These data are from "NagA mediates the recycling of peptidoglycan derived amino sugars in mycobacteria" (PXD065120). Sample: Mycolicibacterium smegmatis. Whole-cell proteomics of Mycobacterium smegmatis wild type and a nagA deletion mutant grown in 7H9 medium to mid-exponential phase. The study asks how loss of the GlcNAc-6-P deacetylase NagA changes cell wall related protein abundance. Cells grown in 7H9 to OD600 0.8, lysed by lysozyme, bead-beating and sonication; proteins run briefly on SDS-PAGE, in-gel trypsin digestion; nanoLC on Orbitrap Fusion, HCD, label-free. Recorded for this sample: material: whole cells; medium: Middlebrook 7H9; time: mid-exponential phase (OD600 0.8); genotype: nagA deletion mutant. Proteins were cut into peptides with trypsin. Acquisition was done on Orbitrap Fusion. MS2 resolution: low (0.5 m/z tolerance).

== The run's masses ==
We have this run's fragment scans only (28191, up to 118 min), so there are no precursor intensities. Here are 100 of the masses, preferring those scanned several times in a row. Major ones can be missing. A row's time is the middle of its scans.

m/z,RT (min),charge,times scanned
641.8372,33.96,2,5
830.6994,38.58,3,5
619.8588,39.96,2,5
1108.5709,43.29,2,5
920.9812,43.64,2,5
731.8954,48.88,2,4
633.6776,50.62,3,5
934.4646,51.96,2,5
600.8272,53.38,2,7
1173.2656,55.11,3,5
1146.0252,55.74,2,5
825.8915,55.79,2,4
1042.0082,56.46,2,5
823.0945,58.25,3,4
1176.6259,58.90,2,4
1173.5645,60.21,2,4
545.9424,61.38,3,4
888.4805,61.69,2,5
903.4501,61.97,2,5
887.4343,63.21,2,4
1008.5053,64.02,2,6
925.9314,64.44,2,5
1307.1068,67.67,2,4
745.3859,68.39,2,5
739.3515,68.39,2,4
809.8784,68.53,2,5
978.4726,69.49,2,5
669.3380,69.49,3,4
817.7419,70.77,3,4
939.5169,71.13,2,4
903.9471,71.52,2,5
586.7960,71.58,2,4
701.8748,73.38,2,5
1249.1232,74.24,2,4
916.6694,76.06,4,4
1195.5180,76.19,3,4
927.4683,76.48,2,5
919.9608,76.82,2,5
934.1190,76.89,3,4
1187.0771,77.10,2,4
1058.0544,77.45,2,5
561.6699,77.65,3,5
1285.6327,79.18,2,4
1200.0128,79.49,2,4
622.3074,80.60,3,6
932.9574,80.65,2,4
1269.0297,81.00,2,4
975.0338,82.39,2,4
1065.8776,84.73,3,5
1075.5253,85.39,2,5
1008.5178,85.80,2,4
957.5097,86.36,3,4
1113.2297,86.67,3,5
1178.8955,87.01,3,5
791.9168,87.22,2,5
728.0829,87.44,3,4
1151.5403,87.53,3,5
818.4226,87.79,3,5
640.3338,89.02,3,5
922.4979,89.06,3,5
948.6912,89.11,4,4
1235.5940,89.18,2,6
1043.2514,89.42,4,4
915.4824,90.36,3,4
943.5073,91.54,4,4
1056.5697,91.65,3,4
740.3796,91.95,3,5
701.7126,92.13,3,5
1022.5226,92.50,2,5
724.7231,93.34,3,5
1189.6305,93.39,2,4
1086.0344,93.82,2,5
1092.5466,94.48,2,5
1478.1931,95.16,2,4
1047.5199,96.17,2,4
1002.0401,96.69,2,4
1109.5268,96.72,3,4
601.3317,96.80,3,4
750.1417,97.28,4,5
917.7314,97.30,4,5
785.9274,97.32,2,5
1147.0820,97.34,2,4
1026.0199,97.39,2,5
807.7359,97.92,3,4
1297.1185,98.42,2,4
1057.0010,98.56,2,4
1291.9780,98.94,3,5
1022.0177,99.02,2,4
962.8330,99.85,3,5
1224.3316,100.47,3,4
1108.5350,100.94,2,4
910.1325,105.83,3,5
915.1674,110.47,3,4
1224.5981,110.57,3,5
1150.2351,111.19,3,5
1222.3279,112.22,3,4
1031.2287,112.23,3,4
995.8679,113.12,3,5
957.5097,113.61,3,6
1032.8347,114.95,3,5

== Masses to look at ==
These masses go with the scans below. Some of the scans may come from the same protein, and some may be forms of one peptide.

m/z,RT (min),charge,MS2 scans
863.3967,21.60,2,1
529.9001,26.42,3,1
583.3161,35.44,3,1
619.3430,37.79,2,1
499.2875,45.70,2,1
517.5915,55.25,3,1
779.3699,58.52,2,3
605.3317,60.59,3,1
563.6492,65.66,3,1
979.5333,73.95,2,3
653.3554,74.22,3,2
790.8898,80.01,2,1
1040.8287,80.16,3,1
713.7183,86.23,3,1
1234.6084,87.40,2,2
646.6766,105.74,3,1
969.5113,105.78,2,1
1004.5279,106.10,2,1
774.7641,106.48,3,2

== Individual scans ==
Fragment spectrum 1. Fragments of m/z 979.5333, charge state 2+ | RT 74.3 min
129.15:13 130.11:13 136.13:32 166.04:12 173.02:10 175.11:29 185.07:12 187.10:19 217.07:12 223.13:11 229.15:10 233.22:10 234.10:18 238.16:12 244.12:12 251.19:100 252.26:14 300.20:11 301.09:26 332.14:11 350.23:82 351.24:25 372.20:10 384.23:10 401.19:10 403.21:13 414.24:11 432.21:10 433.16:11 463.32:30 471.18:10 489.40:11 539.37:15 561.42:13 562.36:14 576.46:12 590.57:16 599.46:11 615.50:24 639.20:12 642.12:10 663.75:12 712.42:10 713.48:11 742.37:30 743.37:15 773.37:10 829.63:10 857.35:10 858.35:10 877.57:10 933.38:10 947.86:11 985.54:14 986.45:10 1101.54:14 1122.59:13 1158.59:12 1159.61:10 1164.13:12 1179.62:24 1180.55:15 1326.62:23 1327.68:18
Fragment matches: 129.15 = y(1)-H2O | 130.11 = y(1)-NH3 | 136.13 = immonium Y | 223.13 = a(2) | 233.22 = b(2)-H2O | 251.19 = b(2) | 332.14 = b(3)-H2O | 350.23 = b(3) | 351.24 = b(3) isotope | 463.32 = b(4) | 576.46 = b(5) | 615.50 = b(6)-H2O | 712.42 = y(6) | 933.38 = b(9) | 1122.59 = y(10)-NH3
Possible sequences:
* LHVIIGDANLAETSTYLK [strong]
Source protein: Pup deamidase/depupylase (dop, A0QZ49)

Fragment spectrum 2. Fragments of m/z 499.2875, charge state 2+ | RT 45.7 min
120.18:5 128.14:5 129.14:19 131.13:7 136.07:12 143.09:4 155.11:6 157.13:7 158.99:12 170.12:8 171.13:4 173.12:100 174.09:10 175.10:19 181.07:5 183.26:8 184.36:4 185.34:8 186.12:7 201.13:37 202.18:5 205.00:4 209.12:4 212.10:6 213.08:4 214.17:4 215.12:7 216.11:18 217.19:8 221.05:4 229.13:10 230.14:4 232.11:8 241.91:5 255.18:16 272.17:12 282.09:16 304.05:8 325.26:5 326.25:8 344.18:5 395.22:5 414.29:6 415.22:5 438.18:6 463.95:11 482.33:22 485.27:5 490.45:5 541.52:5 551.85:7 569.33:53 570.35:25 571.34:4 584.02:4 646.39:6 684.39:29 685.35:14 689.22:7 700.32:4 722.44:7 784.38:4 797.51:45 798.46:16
Fragment matches: 157.13 = y(1)-H2O | 173.12 = a(2) | 175.10 = y(1) | 183.26 = b(2)-H2O | 201.13 = b(2) | 255.18 = y(2)-NH3 | 272.17 = y(2) | 482.33 = y(4) | 569.33 = y(5) | 570.35 = y(5) isotope | 684.39 = y(6) | 685.35 = y(6) isotope | 797.51 = y(7) | 798.46 = y(7) isotope
Possible sequences:
* TVLDSPIPR [very strong]
Source protein: Glyoxalase/bleomycin resistance protein/dioxygenase (MSMEI_2868, I7G0X9)

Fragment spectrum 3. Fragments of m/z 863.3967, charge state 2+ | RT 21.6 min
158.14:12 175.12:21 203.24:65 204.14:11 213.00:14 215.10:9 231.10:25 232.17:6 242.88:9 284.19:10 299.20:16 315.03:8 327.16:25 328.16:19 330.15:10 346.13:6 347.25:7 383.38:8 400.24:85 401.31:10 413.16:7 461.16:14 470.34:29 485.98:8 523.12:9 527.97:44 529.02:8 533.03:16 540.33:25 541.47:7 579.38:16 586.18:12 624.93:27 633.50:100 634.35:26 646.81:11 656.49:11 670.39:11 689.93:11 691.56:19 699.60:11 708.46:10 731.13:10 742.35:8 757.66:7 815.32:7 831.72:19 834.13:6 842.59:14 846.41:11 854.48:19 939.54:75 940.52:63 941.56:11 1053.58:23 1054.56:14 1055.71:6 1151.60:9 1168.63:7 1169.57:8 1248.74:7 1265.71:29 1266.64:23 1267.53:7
Fragment matches: 158.14 = y(1)-NH3 | 175.12 = y(1) | 203.24 = a(2) | 231.10 = b(2) | 346.13 = b(3) | 400.24 = y(3) | 401.31 = y(3) isotope | 461.16 = b(4) | 470.34 = y(8)^2+ | 633.50 = y(11)^2+ | 656.49 = y(5) | 842.59 = y(7) | 854.48 = p-H2O^2+ | 939.54 = y(8) | 1053.58 = y(9) | 1054.56 = y(9) isotope | 1168.63 = y(10) | 1248.74 = y(11)-NH3 | 1265.71 = y(11) | 1266.64 = y(11) isotope
Possible sequences:
* MVDDPDNPGEQKPQR [very strong]
Source protein: DNA topoisomerase 1 (topA, A0R5D9)

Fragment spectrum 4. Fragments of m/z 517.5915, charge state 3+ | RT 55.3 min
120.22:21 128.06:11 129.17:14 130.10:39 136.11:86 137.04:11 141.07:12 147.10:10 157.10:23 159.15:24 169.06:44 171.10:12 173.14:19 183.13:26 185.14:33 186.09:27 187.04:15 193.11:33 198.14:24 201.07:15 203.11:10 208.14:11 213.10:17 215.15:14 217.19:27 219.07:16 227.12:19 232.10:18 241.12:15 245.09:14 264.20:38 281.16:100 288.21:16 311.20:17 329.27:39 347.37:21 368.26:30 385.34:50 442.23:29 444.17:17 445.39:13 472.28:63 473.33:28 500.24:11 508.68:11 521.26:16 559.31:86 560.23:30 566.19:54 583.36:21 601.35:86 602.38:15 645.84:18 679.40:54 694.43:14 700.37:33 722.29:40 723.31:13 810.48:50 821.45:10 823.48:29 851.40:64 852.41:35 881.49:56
Fragment matches: 136.11 = immonium Y | 157.10 = y(1)-H2O | 159.15 = immonium W | 193.11 = y(3)^2+ | 241.12 = b(2)-NH3 | 288.21 = y(2) | 368.26 = y(3)-NH3 | 385.34 = y(3) | 444.17 = b(3) | 472.28 = y(4) | 559.31 = b(4) | 560.23 = b(4) isotope | 583.36 = y(5)-H2O | 601.35 = y(5) | 602.38 = y(5) isotope | 700.37 = y(6) | 722.29 = b(5) | 723.31 = b(5) isotope | 851.40 = b(6) | 852.41 = b(6) isotope
Possible sequences:
* TRWDYEVESPLR [very strong]
Source protein: Pup deamidase/depupylase (dop, A0QZ49)

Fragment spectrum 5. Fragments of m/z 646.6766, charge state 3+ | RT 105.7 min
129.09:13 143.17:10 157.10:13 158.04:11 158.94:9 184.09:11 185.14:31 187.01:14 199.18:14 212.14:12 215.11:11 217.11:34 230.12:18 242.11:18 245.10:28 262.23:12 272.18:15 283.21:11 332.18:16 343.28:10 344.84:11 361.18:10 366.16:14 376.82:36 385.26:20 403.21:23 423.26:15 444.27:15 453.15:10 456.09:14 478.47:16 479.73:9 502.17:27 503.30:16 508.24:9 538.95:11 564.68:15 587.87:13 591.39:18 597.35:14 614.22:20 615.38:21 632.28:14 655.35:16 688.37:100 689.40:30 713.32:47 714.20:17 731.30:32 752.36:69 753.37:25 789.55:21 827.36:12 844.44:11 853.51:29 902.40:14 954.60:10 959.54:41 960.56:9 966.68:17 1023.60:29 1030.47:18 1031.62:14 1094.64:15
Fragment matches: 157.10 = y(1)-H2O | 212.14 = b(2)-H2O | 230.12 = b(2) | 262.23 = y(2) | 343.28 = y(3)-H2O | 361.18 = y(3) | 376.82 = y(6)^2+ | 508.24 = y(4) | 632.28 = b(6) | 655.35 = y(5) | 713.32 = b(7)-H2O | 714.20 = b(7)-H2O isotope | 731.30 = b(7) | 752.36 = y(6) | 753.37 = y(6) isotope | 789.55 = b(15)^2+ | 844.44 = b(8) | 853.51 = y(7) | 966.68 = y(8) | 1023.60 = y(9) | 1094.64 = y(10)
Possible sequences:
* QTPFSAVIAGLTPFM(ox)VSR [very strong]
Source protein: Pup deamidase/depupylase (dop, A0QZ49)

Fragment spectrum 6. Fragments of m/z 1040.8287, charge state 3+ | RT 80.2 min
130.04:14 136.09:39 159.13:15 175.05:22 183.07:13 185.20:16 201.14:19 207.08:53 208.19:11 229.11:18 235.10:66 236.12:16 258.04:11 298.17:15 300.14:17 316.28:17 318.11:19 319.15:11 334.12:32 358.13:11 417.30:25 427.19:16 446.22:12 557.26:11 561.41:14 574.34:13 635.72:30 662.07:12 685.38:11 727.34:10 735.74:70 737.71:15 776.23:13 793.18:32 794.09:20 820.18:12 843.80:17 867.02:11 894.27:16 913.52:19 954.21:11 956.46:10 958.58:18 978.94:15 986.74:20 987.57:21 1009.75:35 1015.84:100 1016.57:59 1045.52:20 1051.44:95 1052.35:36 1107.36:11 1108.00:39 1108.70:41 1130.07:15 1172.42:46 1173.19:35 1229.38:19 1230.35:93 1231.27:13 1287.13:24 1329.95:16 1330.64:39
Fragment matches: 136.09 = immonium Y | 175.05 = y(1) | 207.08 = a(2) | 235.10 = b(2) | 334.12 = b(3) | 685.38 = y(6)-NH3 | 793.18 = y(14)^2+ | 820.18 = y(23)^3+ | 894.27 = y(16)^2+ | 913.52 = y(8) | 958.58 = y(17)^2+ | 986.74 = y(18)^2+ | 1015.84 = y(19)^2+ | 1051.44 = y(20)^2+ | 1108.00 = y(21)^2+ | 1172.42 = y(22)^2+ | 1229.38 = y(23)^2+ | 1329.95 = y(25)^2+
Possible sequences:
* AYVESIDELAGGESDDAESRLPNLTQGQR [very strong]
Source protein: DNA topoisomerase 1 (topA, A0R5D9)

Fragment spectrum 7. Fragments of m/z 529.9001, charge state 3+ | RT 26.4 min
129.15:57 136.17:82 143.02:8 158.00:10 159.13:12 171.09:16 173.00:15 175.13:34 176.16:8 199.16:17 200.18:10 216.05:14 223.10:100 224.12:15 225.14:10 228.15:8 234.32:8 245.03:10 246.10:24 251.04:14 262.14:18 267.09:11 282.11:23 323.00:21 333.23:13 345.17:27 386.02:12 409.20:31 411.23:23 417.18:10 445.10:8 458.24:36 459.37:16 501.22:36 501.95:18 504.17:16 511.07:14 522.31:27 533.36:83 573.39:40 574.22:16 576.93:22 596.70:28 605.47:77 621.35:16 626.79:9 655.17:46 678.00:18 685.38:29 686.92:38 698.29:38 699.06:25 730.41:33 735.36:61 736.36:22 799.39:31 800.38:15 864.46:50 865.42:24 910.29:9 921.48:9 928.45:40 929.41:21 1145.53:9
Fragment matches: 129.15 = b(2) | 136.17 = immonium Y | 175.13 = y(1) | 216.05 = b(3) | 262.14 = y(2) | 409.20 = y(3) | 458.24 = y(11)^3+ | 511.07 = y(13)^3+ | 522.31 = y(4) | 533.36 = y(8)^2+ | 576.93 = y(9)^2+ | 605.47 = y(10)^2+ | 678.00 = y(11)-H2O^2+ | 685.38 = y(5) | 686.92 = y(11)^2+ | 698.29 = b(13)-H2O^2+ | 730.41 = y(12)^2+ | 799.39 = y(6) | 800.38 = y(6) isotope | 928.45 = y(7) | 929.41 = y(7) isotope
Possible sequences:
* GASYGSHENYLM(ox)SR [very strong]
Source protein: Pup deamidase/depupylase (dop, A0QZ49)

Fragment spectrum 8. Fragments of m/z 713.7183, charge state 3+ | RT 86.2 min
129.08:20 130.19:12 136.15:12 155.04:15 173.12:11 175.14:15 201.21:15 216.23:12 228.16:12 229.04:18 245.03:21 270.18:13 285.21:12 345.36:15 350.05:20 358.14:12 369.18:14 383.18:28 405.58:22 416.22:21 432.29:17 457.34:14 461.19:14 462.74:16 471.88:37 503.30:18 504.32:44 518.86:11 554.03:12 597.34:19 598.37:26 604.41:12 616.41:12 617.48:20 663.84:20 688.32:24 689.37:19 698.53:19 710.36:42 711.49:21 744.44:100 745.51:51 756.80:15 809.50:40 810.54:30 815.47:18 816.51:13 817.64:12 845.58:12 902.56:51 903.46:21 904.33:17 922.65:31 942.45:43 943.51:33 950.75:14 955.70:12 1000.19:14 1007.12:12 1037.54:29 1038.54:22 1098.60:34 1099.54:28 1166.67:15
Fragment matches: 129.08 = a(1) | 173.12 = y(3)^2+ | 175.14 = y(1) | 270.18 = y(2)-H2O | 345.36 = y(3) | 369.18 = b(3) | 432.29 = y(4) | 503.30 = y(5) | 597.34 = b(5) | 598.37 = y(6)-H2O | 616.41 = y(6) | 698.53 = b(13)^2+ | 710.36 = b(6) | 711.49 = b(6) isotope | 744.44 = y(8) | 745.51 = y(8) isotope | 809.50 = b(7) | 815.47 = y(9) | 816.51 = y(9) isotope | 845.58 = b(17)-H2O^2+ | 902.56 = y(10) | 903.46 = y(10) isotope | 922.65 = b(8) | 1037.54 = b(9) | 1038.54 = b(9) isotope | 1166.67 = b(10)
Possible sequences:
* RPDEVLVLDEASAGALASGLR [very strong]
Source protein: DNA topoisomerase 1 (topA, A0R5D9)

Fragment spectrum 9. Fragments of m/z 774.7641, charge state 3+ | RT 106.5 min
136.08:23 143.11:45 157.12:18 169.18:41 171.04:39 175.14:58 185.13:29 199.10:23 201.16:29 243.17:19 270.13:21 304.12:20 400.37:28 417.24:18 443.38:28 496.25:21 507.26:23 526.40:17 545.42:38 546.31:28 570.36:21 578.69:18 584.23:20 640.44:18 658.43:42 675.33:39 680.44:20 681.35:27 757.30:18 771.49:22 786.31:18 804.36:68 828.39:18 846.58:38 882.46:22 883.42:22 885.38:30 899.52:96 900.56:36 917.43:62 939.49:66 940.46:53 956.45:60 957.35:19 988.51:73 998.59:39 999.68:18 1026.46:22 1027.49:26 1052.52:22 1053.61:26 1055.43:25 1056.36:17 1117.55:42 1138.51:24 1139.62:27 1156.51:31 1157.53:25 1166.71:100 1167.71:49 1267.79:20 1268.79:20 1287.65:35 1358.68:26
Fragment matches: 157.12 = y(1)-H2O | 175.14 = y(1) | 443.38 = b(9)^2+ | 545.42 = y(5) | 578.69 = b(12)^2+ | 584.23 = y(12)^2+ | 640.44 = y(6)-H2O | 658.43 = y(6) | 757.30 = b(7) | 771.49 = y(7) | 828.39 = b(8) | 882.46 = y(9)-NH3 | 885.38 = b(9) | 899.52 = y(9) | 900.56 = y(9) isotope | 956.45 = b(10) | 957.35 = b(10) isotope | 998.59 = y(10) | 999.68 = y(10) isotope | 1027.49 = a(11) | 1055.43 = b(11) | 1056.36 = b(11) isotope | 1138.51 = b(12)-H2O | 1156.51 = b(12) | 1157.53 = b(12) isotope | 1166.71 = y(12) | 1167.71 = y(12) isotope | 1267.79 = y(13) | 1268.79 = y(13) isotope
Possible sequences:
* ERADDIGAGAVTPAVGALLSVLAR [very strong]
Source protein: Putative O-methyltransferase MSMEG_5073/MSMEI_4947 (MSMEG_5073, A0R2D5)

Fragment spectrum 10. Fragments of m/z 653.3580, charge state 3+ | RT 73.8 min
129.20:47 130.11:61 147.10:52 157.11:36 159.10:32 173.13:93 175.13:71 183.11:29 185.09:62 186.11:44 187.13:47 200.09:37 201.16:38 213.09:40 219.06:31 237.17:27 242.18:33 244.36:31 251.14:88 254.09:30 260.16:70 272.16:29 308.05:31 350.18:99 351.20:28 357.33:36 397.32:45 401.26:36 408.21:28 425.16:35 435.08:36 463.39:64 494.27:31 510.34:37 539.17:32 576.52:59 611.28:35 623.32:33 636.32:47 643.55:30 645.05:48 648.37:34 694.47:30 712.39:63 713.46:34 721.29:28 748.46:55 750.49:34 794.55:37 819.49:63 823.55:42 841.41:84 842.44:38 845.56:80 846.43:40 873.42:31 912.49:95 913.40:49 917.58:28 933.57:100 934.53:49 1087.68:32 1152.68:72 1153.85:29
Same neutral mass as scan 1, at another charge and at about the same time. Shared peaks include scan 1's b(2), b(3), b(4), b(9) and y(6).
Fragment matches: 147.10 = y(1) | 242.18 = y(2)-H2O | 251.14 = b(2) | 260.16 = y(2) | 350.18 = b(3) | 351.20 = b(3) isotope | 463.39 = b(4) | 611.28 = y(5) | 712.39 = y(6) | 713.46 = y(6) isotope | 748.46 = b(7) or y(14)^2+ | 819.49 = b(8) | 841.41 = y(7) | 842.44 = y(7) isotope | 912.49 = y(8) | 913.40 = y(8) isotope | 933.57 = b(9) | 934.53 = b(9) isotope
Possible sequences:
* LHVIIGDANLAETSTYLK [very strong]
Source protein: Pup deamidase/depupylase (dop, A0QZ49)

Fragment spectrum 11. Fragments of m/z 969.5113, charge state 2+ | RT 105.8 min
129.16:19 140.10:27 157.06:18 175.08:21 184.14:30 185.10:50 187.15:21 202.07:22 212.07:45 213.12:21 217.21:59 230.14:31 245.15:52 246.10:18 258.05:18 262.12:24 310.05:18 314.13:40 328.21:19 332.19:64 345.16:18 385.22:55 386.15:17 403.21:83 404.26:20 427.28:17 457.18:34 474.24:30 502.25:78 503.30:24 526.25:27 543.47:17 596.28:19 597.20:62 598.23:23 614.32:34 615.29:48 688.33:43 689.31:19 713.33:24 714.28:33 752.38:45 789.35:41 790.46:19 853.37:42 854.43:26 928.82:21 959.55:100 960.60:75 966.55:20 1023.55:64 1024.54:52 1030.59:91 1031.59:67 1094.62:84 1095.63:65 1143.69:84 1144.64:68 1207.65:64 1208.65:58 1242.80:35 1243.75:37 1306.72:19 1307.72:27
Same neutral mass as scan 5, at another charge and at about the same time. The peaks in common include that scan's b(2), y(2), y(6), y(7), y(8), y(9) and y(10).
Fragment matches: 157.06 = y(1)-H2O | 175.08 = y(1) | 202.07 = a(2) | 212.07 = b(2)-H2O | 230.14 = b(2) | 262.12 = y(2) | 310.05 = b(3)-NH3 | 457.18 = b(4)-NH3 | 474.24 = b(4) | 614.32 = b(6)-H2O | 615.29 = b(6)-NH3 | 713.33 = b(7)-H2O | 752.38 = y(6) | 853.37 = y(7) | 854.43 = y(7) isotope | 966.55 = y(8) | 1023.55 = y(9) | 1024.54 = y(9) isotope | 1094.62 = y(10) | 1095.63 = y(10) isotope | 1207.65 = y(11) | 1208.65 = y(11) isotope | 1306.72 = y(12)
Possible sequences:
* QTPFSAVIAGLTPFM(ox)VSR [very strong]
Source protein: Pup deamidase/depupylase (dop, A0QZ49)

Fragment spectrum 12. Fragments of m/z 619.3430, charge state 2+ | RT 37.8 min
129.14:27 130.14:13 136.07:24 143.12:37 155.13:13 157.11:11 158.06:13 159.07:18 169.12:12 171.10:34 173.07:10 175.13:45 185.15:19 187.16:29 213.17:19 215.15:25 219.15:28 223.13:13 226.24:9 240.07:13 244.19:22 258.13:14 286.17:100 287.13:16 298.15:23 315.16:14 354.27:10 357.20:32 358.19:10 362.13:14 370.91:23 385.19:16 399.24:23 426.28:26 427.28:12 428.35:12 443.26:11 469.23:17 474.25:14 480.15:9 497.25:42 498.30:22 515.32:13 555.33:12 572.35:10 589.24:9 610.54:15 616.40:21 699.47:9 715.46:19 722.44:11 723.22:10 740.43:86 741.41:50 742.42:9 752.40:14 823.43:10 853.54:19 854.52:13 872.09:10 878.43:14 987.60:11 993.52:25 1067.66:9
Fragment matches: 129.14 = y(1)-H2O | 143.12 = a(2) | 171.10 = b(2) | 226.24 = y(2)-H2O | 244.19 = y(2) | 258.13 = a(3) | 286.17 = b(3) | 298.15 = y(3)-NH3 | 315.16 = y(3) | 357.20 = a(4) | 370.91 = y(7)^2+ | 385.19 = b(4) | 426.28 = y(4)-NH3 | 443.26 = y(4) | 498.30 = b(5) | 555.33 = y(5)-NH3 | 572.35 = y(5) | 610.54 = p-H2O^2+ | 722.44 = y(7)-H2O | 740.43 = y(7) | 741.41 = y(7) isotope | 853.54 = y(8) | 854.52 = y(8) isotope | 1067.66 = y(10)
Possible sequences:
* VADVLPAEQAPK [very strong]
Source protein: Zinc-binding alcohol dehydrogenase (MSMEG_4064, A0QZL1)

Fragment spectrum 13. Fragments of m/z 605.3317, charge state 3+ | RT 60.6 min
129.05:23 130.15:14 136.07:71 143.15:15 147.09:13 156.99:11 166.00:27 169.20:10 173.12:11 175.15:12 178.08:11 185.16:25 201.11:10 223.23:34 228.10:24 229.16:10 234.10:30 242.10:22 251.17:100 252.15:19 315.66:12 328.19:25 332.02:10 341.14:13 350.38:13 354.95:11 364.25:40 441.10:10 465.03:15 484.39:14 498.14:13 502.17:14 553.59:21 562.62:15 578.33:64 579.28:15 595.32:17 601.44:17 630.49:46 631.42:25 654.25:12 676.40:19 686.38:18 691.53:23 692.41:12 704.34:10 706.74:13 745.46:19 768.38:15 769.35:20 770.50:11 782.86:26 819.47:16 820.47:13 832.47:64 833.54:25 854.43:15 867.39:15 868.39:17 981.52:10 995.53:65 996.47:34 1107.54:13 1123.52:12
Fragment matches: 136.07 = immonium Y | 147.09 = y(1) | 223.23 = a(2) | 251.17 = b(2) | 364.25 = b(3) | 498.14 = y(8)^2+ | 562.62 = y(9)^2+ | 578.33 = b(5) | 579.28 = b(5) isotope | 630.49 = y(5) | 631.42 = y(5) isotope | 676.40 = y(11)^2+ | 691.53 = b(6) | 692.41 = b(6) isotope | 745.46 = y(6) | 819.47 = b(7) | 832.47 = y(7) | 833.54 = y(7) isotope | 995.53 = y(8) | 996.47 = y(8) isotope | 1123.52 = y(9)
Possible sequences:
* LHLVDLQYSDVRLDK [very strong]
Source protein: Pup deamidase/depupylase (dop, A0QZ49)

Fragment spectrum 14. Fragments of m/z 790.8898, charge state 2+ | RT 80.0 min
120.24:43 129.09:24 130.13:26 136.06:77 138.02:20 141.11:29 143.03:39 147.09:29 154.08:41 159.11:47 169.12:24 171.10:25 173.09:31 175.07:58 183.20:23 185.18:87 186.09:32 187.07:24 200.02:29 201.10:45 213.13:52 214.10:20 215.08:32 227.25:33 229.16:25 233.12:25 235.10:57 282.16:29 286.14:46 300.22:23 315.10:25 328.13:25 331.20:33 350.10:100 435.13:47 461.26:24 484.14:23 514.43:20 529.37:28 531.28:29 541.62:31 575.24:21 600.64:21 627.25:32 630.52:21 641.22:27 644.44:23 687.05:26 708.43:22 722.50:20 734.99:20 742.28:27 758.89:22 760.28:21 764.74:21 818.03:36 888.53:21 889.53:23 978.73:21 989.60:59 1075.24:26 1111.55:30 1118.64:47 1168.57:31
Fragment matches: 129.09 = y(1)-H2O | 130.13 = y(1)-NH3 | 147.09 = y(1) | 235.10 = b(2) | 331.20 = y(3) | 350.10 = b(3) | 575.24 = y(5) | 888.53 = y(8) | 989.60 = y(9) | 1118.64 = y(10)
Possible sequences:
* SM(ox)DLETVTLEDALK [strong]
Source protein: DNA topoisomerase 1 (topA, A0R5D9)

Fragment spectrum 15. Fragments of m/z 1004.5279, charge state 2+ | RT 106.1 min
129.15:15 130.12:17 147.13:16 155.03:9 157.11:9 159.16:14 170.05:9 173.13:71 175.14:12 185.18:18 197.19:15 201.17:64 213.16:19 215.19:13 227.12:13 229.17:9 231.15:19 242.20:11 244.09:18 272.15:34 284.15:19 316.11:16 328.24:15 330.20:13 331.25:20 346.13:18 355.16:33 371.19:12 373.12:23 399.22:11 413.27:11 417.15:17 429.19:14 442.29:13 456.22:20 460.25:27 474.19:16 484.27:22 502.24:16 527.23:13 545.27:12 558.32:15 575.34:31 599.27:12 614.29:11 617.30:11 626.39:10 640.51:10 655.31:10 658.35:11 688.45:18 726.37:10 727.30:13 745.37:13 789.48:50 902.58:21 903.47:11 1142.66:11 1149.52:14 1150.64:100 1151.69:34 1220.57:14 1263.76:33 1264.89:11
Fragment matches: 129.15 = y(1)-H2O | 130.12 = y(1)-NH3 | 147.13 = y(1) | 173.13 = a(2) | 201.17 = b(2) | 242.20 = y(2)-H2O | 272.15 = b(3) | 331.25 = y(3) | 355.16 = b(4)-H2O | 373.12 = b(4) | 442.29 = y(4)-H2O | 460.25 = y(4) | 474.19 = a(5) | 484.27 = b(5)-H2O | 502.24 = b(5) | 558.32 = y(5)-NH3 | 575.34 = y(5) | 599.27 = b(6)-H2O | 617.30 = b(6) | 688.45 = y(6) | 727.30 = b(7)-H2O | 745.37 = b(7) | 789.48 = y(7) | 902.58 = y(8) | 903.47 = y(8) isotope | 1150.64 = y(10) | 1151.69 = y(10) isotope | 1263.76 = y(11) | 1264.89 = y(11) isotope
Possible sequences:
* SLATEDQIFTITLDEALK [very strong]
Source protein: DNA topoisomerase 1 (topA, A0R5D9)

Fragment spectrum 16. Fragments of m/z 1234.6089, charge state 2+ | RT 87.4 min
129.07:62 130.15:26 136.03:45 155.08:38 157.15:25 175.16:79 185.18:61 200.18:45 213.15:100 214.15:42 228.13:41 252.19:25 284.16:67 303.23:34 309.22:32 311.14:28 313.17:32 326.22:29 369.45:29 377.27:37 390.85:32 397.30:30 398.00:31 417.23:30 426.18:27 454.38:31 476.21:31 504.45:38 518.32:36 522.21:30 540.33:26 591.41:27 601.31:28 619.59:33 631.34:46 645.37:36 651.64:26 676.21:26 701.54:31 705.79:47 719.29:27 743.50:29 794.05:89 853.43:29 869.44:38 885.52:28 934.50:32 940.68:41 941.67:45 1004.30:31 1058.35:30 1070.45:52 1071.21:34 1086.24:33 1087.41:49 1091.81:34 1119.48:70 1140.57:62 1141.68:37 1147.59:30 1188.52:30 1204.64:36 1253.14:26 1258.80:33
Fragment matches: 157.15 = y(1)-H2O or b(2)-H2O | 175.16 = y(1) | 228.13 = y(2)-H2O | 303.23 = y(3) | 311.14 = b(4)-H2O | 417.23 = y(4) | 426.18 = b(5) | 518.32 = y(5) | 631.34 = y(6) | 1147.59 = y(11) or b(12)-H2O | 1204.64 = y(12)
Possible sequences:
* SSGPPPIVDADEVGAANM(ox)ILTNGAR [strong]
Source protein: Pup deamidase/depupylase (dop, A0QZ49)

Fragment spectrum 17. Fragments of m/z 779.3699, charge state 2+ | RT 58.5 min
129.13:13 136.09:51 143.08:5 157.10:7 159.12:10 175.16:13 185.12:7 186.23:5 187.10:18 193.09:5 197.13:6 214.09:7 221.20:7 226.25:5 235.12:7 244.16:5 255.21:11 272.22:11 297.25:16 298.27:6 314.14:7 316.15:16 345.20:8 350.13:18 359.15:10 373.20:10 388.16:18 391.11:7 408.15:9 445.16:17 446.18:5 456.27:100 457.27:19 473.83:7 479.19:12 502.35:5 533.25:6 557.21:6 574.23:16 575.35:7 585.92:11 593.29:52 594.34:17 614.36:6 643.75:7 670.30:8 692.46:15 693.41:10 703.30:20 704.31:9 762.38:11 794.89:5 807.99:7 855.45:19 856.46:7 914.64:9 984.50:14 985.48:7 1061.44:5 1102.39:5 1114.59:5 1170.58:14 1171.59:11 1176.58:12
Fragment matches: 136.09 = immonium Y | 157.10 = y(1)-H2O | 175.16 = y(1) | 197.13 = a(2) | 255.21 = y(2)-NH3 | 272.22 = y(2) | 359.15 = y(3) | 388.16 = b(3) | 445.16 = b(4) | 446.18 = b(4) isotope | 456.27 = y(4) | 457.27 = y(4) isotope | 557.21 = b(5)-NH3 | 574.23 = b(5) | 585.92 = y(10)^2+ | 593.29 = y(5) | 594.34 = y(5) isotope | 643.75 = b(11)^2+ | 692.46 = y(6) | 703.30 = b(6) | 704.31 = b(6) isotope | 855.45 = y(7) | 856.46 = y(7) isotope | 984.50 = y(8) | 985.48 = y(8) isotope | 1102.39 = b(9) | 1170.58 = y(10) | 1171.59 = y(10) isotope
Possible sequences:
* (pyro)-QLYGEEYVHPSPR [very strong]
Source protein: DNA topoisomerase 1 (topA, A0R5D9)

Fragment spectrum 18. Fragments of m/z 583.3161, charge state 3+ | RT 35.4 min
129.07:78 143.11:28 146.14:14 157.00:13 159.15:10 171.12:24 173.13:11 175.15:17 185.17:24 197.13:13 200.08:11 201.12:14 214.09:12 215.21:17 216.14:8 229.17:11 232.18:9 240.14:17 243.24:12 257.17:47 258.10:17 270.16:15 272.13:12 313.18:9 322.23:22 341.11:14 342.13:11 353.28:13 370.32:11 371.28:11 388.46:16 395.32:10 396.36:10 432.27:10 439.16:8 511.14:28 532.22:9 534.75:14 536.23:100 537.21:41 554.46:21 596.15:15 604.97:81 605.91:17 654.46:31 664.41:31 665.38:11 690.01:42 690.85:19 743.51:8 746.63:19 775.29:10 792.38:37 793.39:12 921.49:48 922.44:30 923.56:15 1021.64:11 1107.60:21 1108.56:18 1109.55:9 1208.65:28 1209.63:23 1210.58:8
Fragment matches: 129.07 = b(2) | 175.15 = y(1) | 229.17 = a(3) | 240.14 = b(3)-NH3 | 257.17 = b(3) | 370.32 = b(4) | 439.16 = y(3) | 536.23 = y(4) | 537.21 = y(4) isotope | 554.46 = y(9)^2+ | 604.97 = y(10)^2+ | 654.46 = y(11)^2+ | 664.41 = y(5) | 665.38 = y(5) isotope | 690.01 = y(12)^2+ | 746.63 = y(13)^2+ | 792.38 = y(6) | 793.39 = y(6) isotope | 921.49 = y(7) | 922.44 = y(7) isotope | 1107.60 = y(9) | 1108.56 = y(9) isotope | 1208.65 = y(10) | 1209.63 = y(10) isotope
Possible sequences:
* GAQLAVTSVEQKPYTR [very strong]
Source protein: DNA topoisomerase 1 (topA, A0R5D9)

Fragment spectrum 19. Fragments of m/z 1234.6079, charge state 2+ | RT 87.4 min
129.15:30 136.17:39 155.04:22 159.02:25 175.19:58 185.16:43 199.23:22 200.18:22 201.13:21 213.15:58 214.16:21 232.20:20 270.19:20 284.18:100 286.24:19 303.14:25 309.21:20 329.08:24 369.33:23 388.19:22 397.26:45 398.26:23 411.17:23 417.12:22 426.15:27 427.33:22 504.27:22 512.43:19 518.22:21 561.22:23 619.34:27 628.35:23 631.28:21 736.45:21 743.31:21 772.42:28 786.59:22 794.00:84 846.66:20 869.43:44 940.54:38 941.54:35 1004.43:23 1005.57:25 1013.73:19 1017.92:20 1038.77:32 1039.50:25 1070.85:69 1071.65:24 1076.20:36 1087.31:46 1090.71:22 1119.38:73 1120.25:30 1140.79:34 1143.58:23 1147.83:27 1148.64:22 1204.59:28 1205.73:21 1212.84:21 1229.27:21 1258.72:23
Same precursor as scan 16 and at about the same time. Shared peaks include scan 16's b(5), y(3), y(4), y(5), y(6) and y(12).
Fragment matches: 175.19 = y(1) or b(2) | 232.20 = b(3) | 286.24 = y(3)-NH3 | 303.14 = y(3) | 329.08 = b(4) | 417.12 = y(4) | 426.15 = b(5) | 518.22 = y(5) | 631.28 = y(6) | 1005.57 = y(9) | 1070.85 = y(21)^2+ | 1119.38 = y(22)^2+ | 1147.83 = y(23)^2+ or y(11) | 1204.59 = y(12) | 1205.73 = y(12) isotope
Possible sequences:
* SSGPPPIVDADEVGAANM(ox)ILTNGAR [very strong]
Source protein: Pup deamidase/depupylase (dop, A0QZ49)

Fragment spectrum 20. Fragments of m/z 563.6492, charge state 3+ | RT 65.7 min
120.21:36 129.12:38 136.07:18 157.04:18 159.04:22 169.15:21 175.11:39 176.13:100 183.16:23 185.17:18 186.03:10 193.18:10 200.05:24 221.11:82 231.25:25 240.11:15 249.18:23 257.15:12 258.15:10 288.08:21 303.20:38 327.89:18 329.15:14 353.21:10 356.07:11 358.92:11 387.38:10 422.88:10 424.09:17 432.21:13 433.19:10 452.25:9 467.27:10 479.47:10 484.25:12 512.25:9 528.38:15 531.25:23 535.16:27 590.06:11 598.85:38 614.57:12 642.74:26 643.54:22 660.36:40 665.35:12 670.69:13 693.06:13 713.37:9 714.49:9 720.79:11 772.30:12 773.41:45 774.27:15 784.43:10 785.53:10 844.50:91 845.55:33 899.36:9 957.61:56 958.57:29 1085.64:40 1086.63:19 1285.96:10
Fragment matches: 120.21 = immonium F | 175.11 = y(1) | 221.11 = a(2) | 249.18 = b(2) | 288.08 = b(3)-H2O | 303.20 = y(2) | 387.38 = y(6)^2+ | 422.88 = y(7)^2+ | 432.21 = y(3) | 479.47 = y(8)^2+ | 531.25 = y(4) | 642.74 = y(11)^2+ | 660.36 = y(5) | 720.79 = y(13)^2+ | 773.41 = y(6) | 774.27 = y(6) isotope | 844.50 = y(7) | 845.55 = y(7) isotope | 957.61 = y(8) | 958.57 = y(8) isotope | 1085.64 = y(9) | 1086.63 = y(9) isotope
Possible sequences:
* FTGVAQQLALEVEKR [very strong]
Source protein: ATP-dependent 6-phosphofructokinase (pfkA, I7G6C4)

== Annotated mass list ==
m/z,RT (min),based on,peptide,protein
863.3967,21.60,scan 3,MVDDPDNPGEQKPQR,topA
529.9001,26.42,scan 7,GASYGSHENYLM(ox)SR,dop
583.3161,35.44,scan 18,GAQLAVTSVEQKPYTR,topA
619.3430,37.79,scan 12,VADVLPAEQAPK,Zinc-binding alcohol dehydrogenase (A0QZL1)
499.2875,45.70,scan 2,TVLDSPIPR,Glyoxalase/bleomycin resistance protein/dioxygenase (I7G0X9)
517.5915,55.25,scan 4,TRWDYEVESPLR,dop
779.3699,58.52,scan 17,(pyro)-QLYGEEYVHPSPR,topA
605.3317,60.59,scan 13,LHLVDLQYSDVRLDK,dop
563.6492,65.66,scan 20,FTGVAQQLALEVEKR,pfkA
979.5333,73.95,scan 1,LHVIIGDANLAETSTYLK,dop
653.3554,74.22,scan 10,LHVIIGDANLAETSTYLK,dop
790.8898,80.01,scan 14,SM(ox)DLETVTLEDALK,topA
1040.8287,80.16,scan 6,AYVESIDELAGGESDDAESRLPNLTQGQR,topA
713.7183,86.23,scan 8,RPDEVLVLDEASAGALASGLR,topA
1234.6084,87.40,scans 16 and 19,SSGPPPIVDADEVGAANM(ox)ILTNGAR,dop
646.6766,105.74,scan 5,QTPFSAVIAGLTPFM(ox)VSR,dop
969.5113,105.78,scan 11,QTPFSAVIAGLTPFM(ox)VSR,dop
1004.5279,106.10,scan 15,SLATEDQIFTITLDEALK,topA
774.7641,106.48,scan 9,ERADDIGAGAVTPAVGALLSVLAR,MSMEG_5073

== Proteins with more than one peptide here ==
- Scans 1, 4, 5, 7, 10, 11, 13, 16 and 19: 6 peptides of Pup deamidase/depupylase (dop, A0QZ49). These scans cover residues 46-57, 67-91, 150-181, 241-258 and 384-398 of its 498 residues.
- Scans 3, 6, 8, 14, 15, 17 and 18: 7 peptides of DNA topoisomerase 1 (topA, A0R5D9). These scans cover residues 262-298, 361-373, 465-493, 664-678, 768-781 and 818-835 of its 936 residues.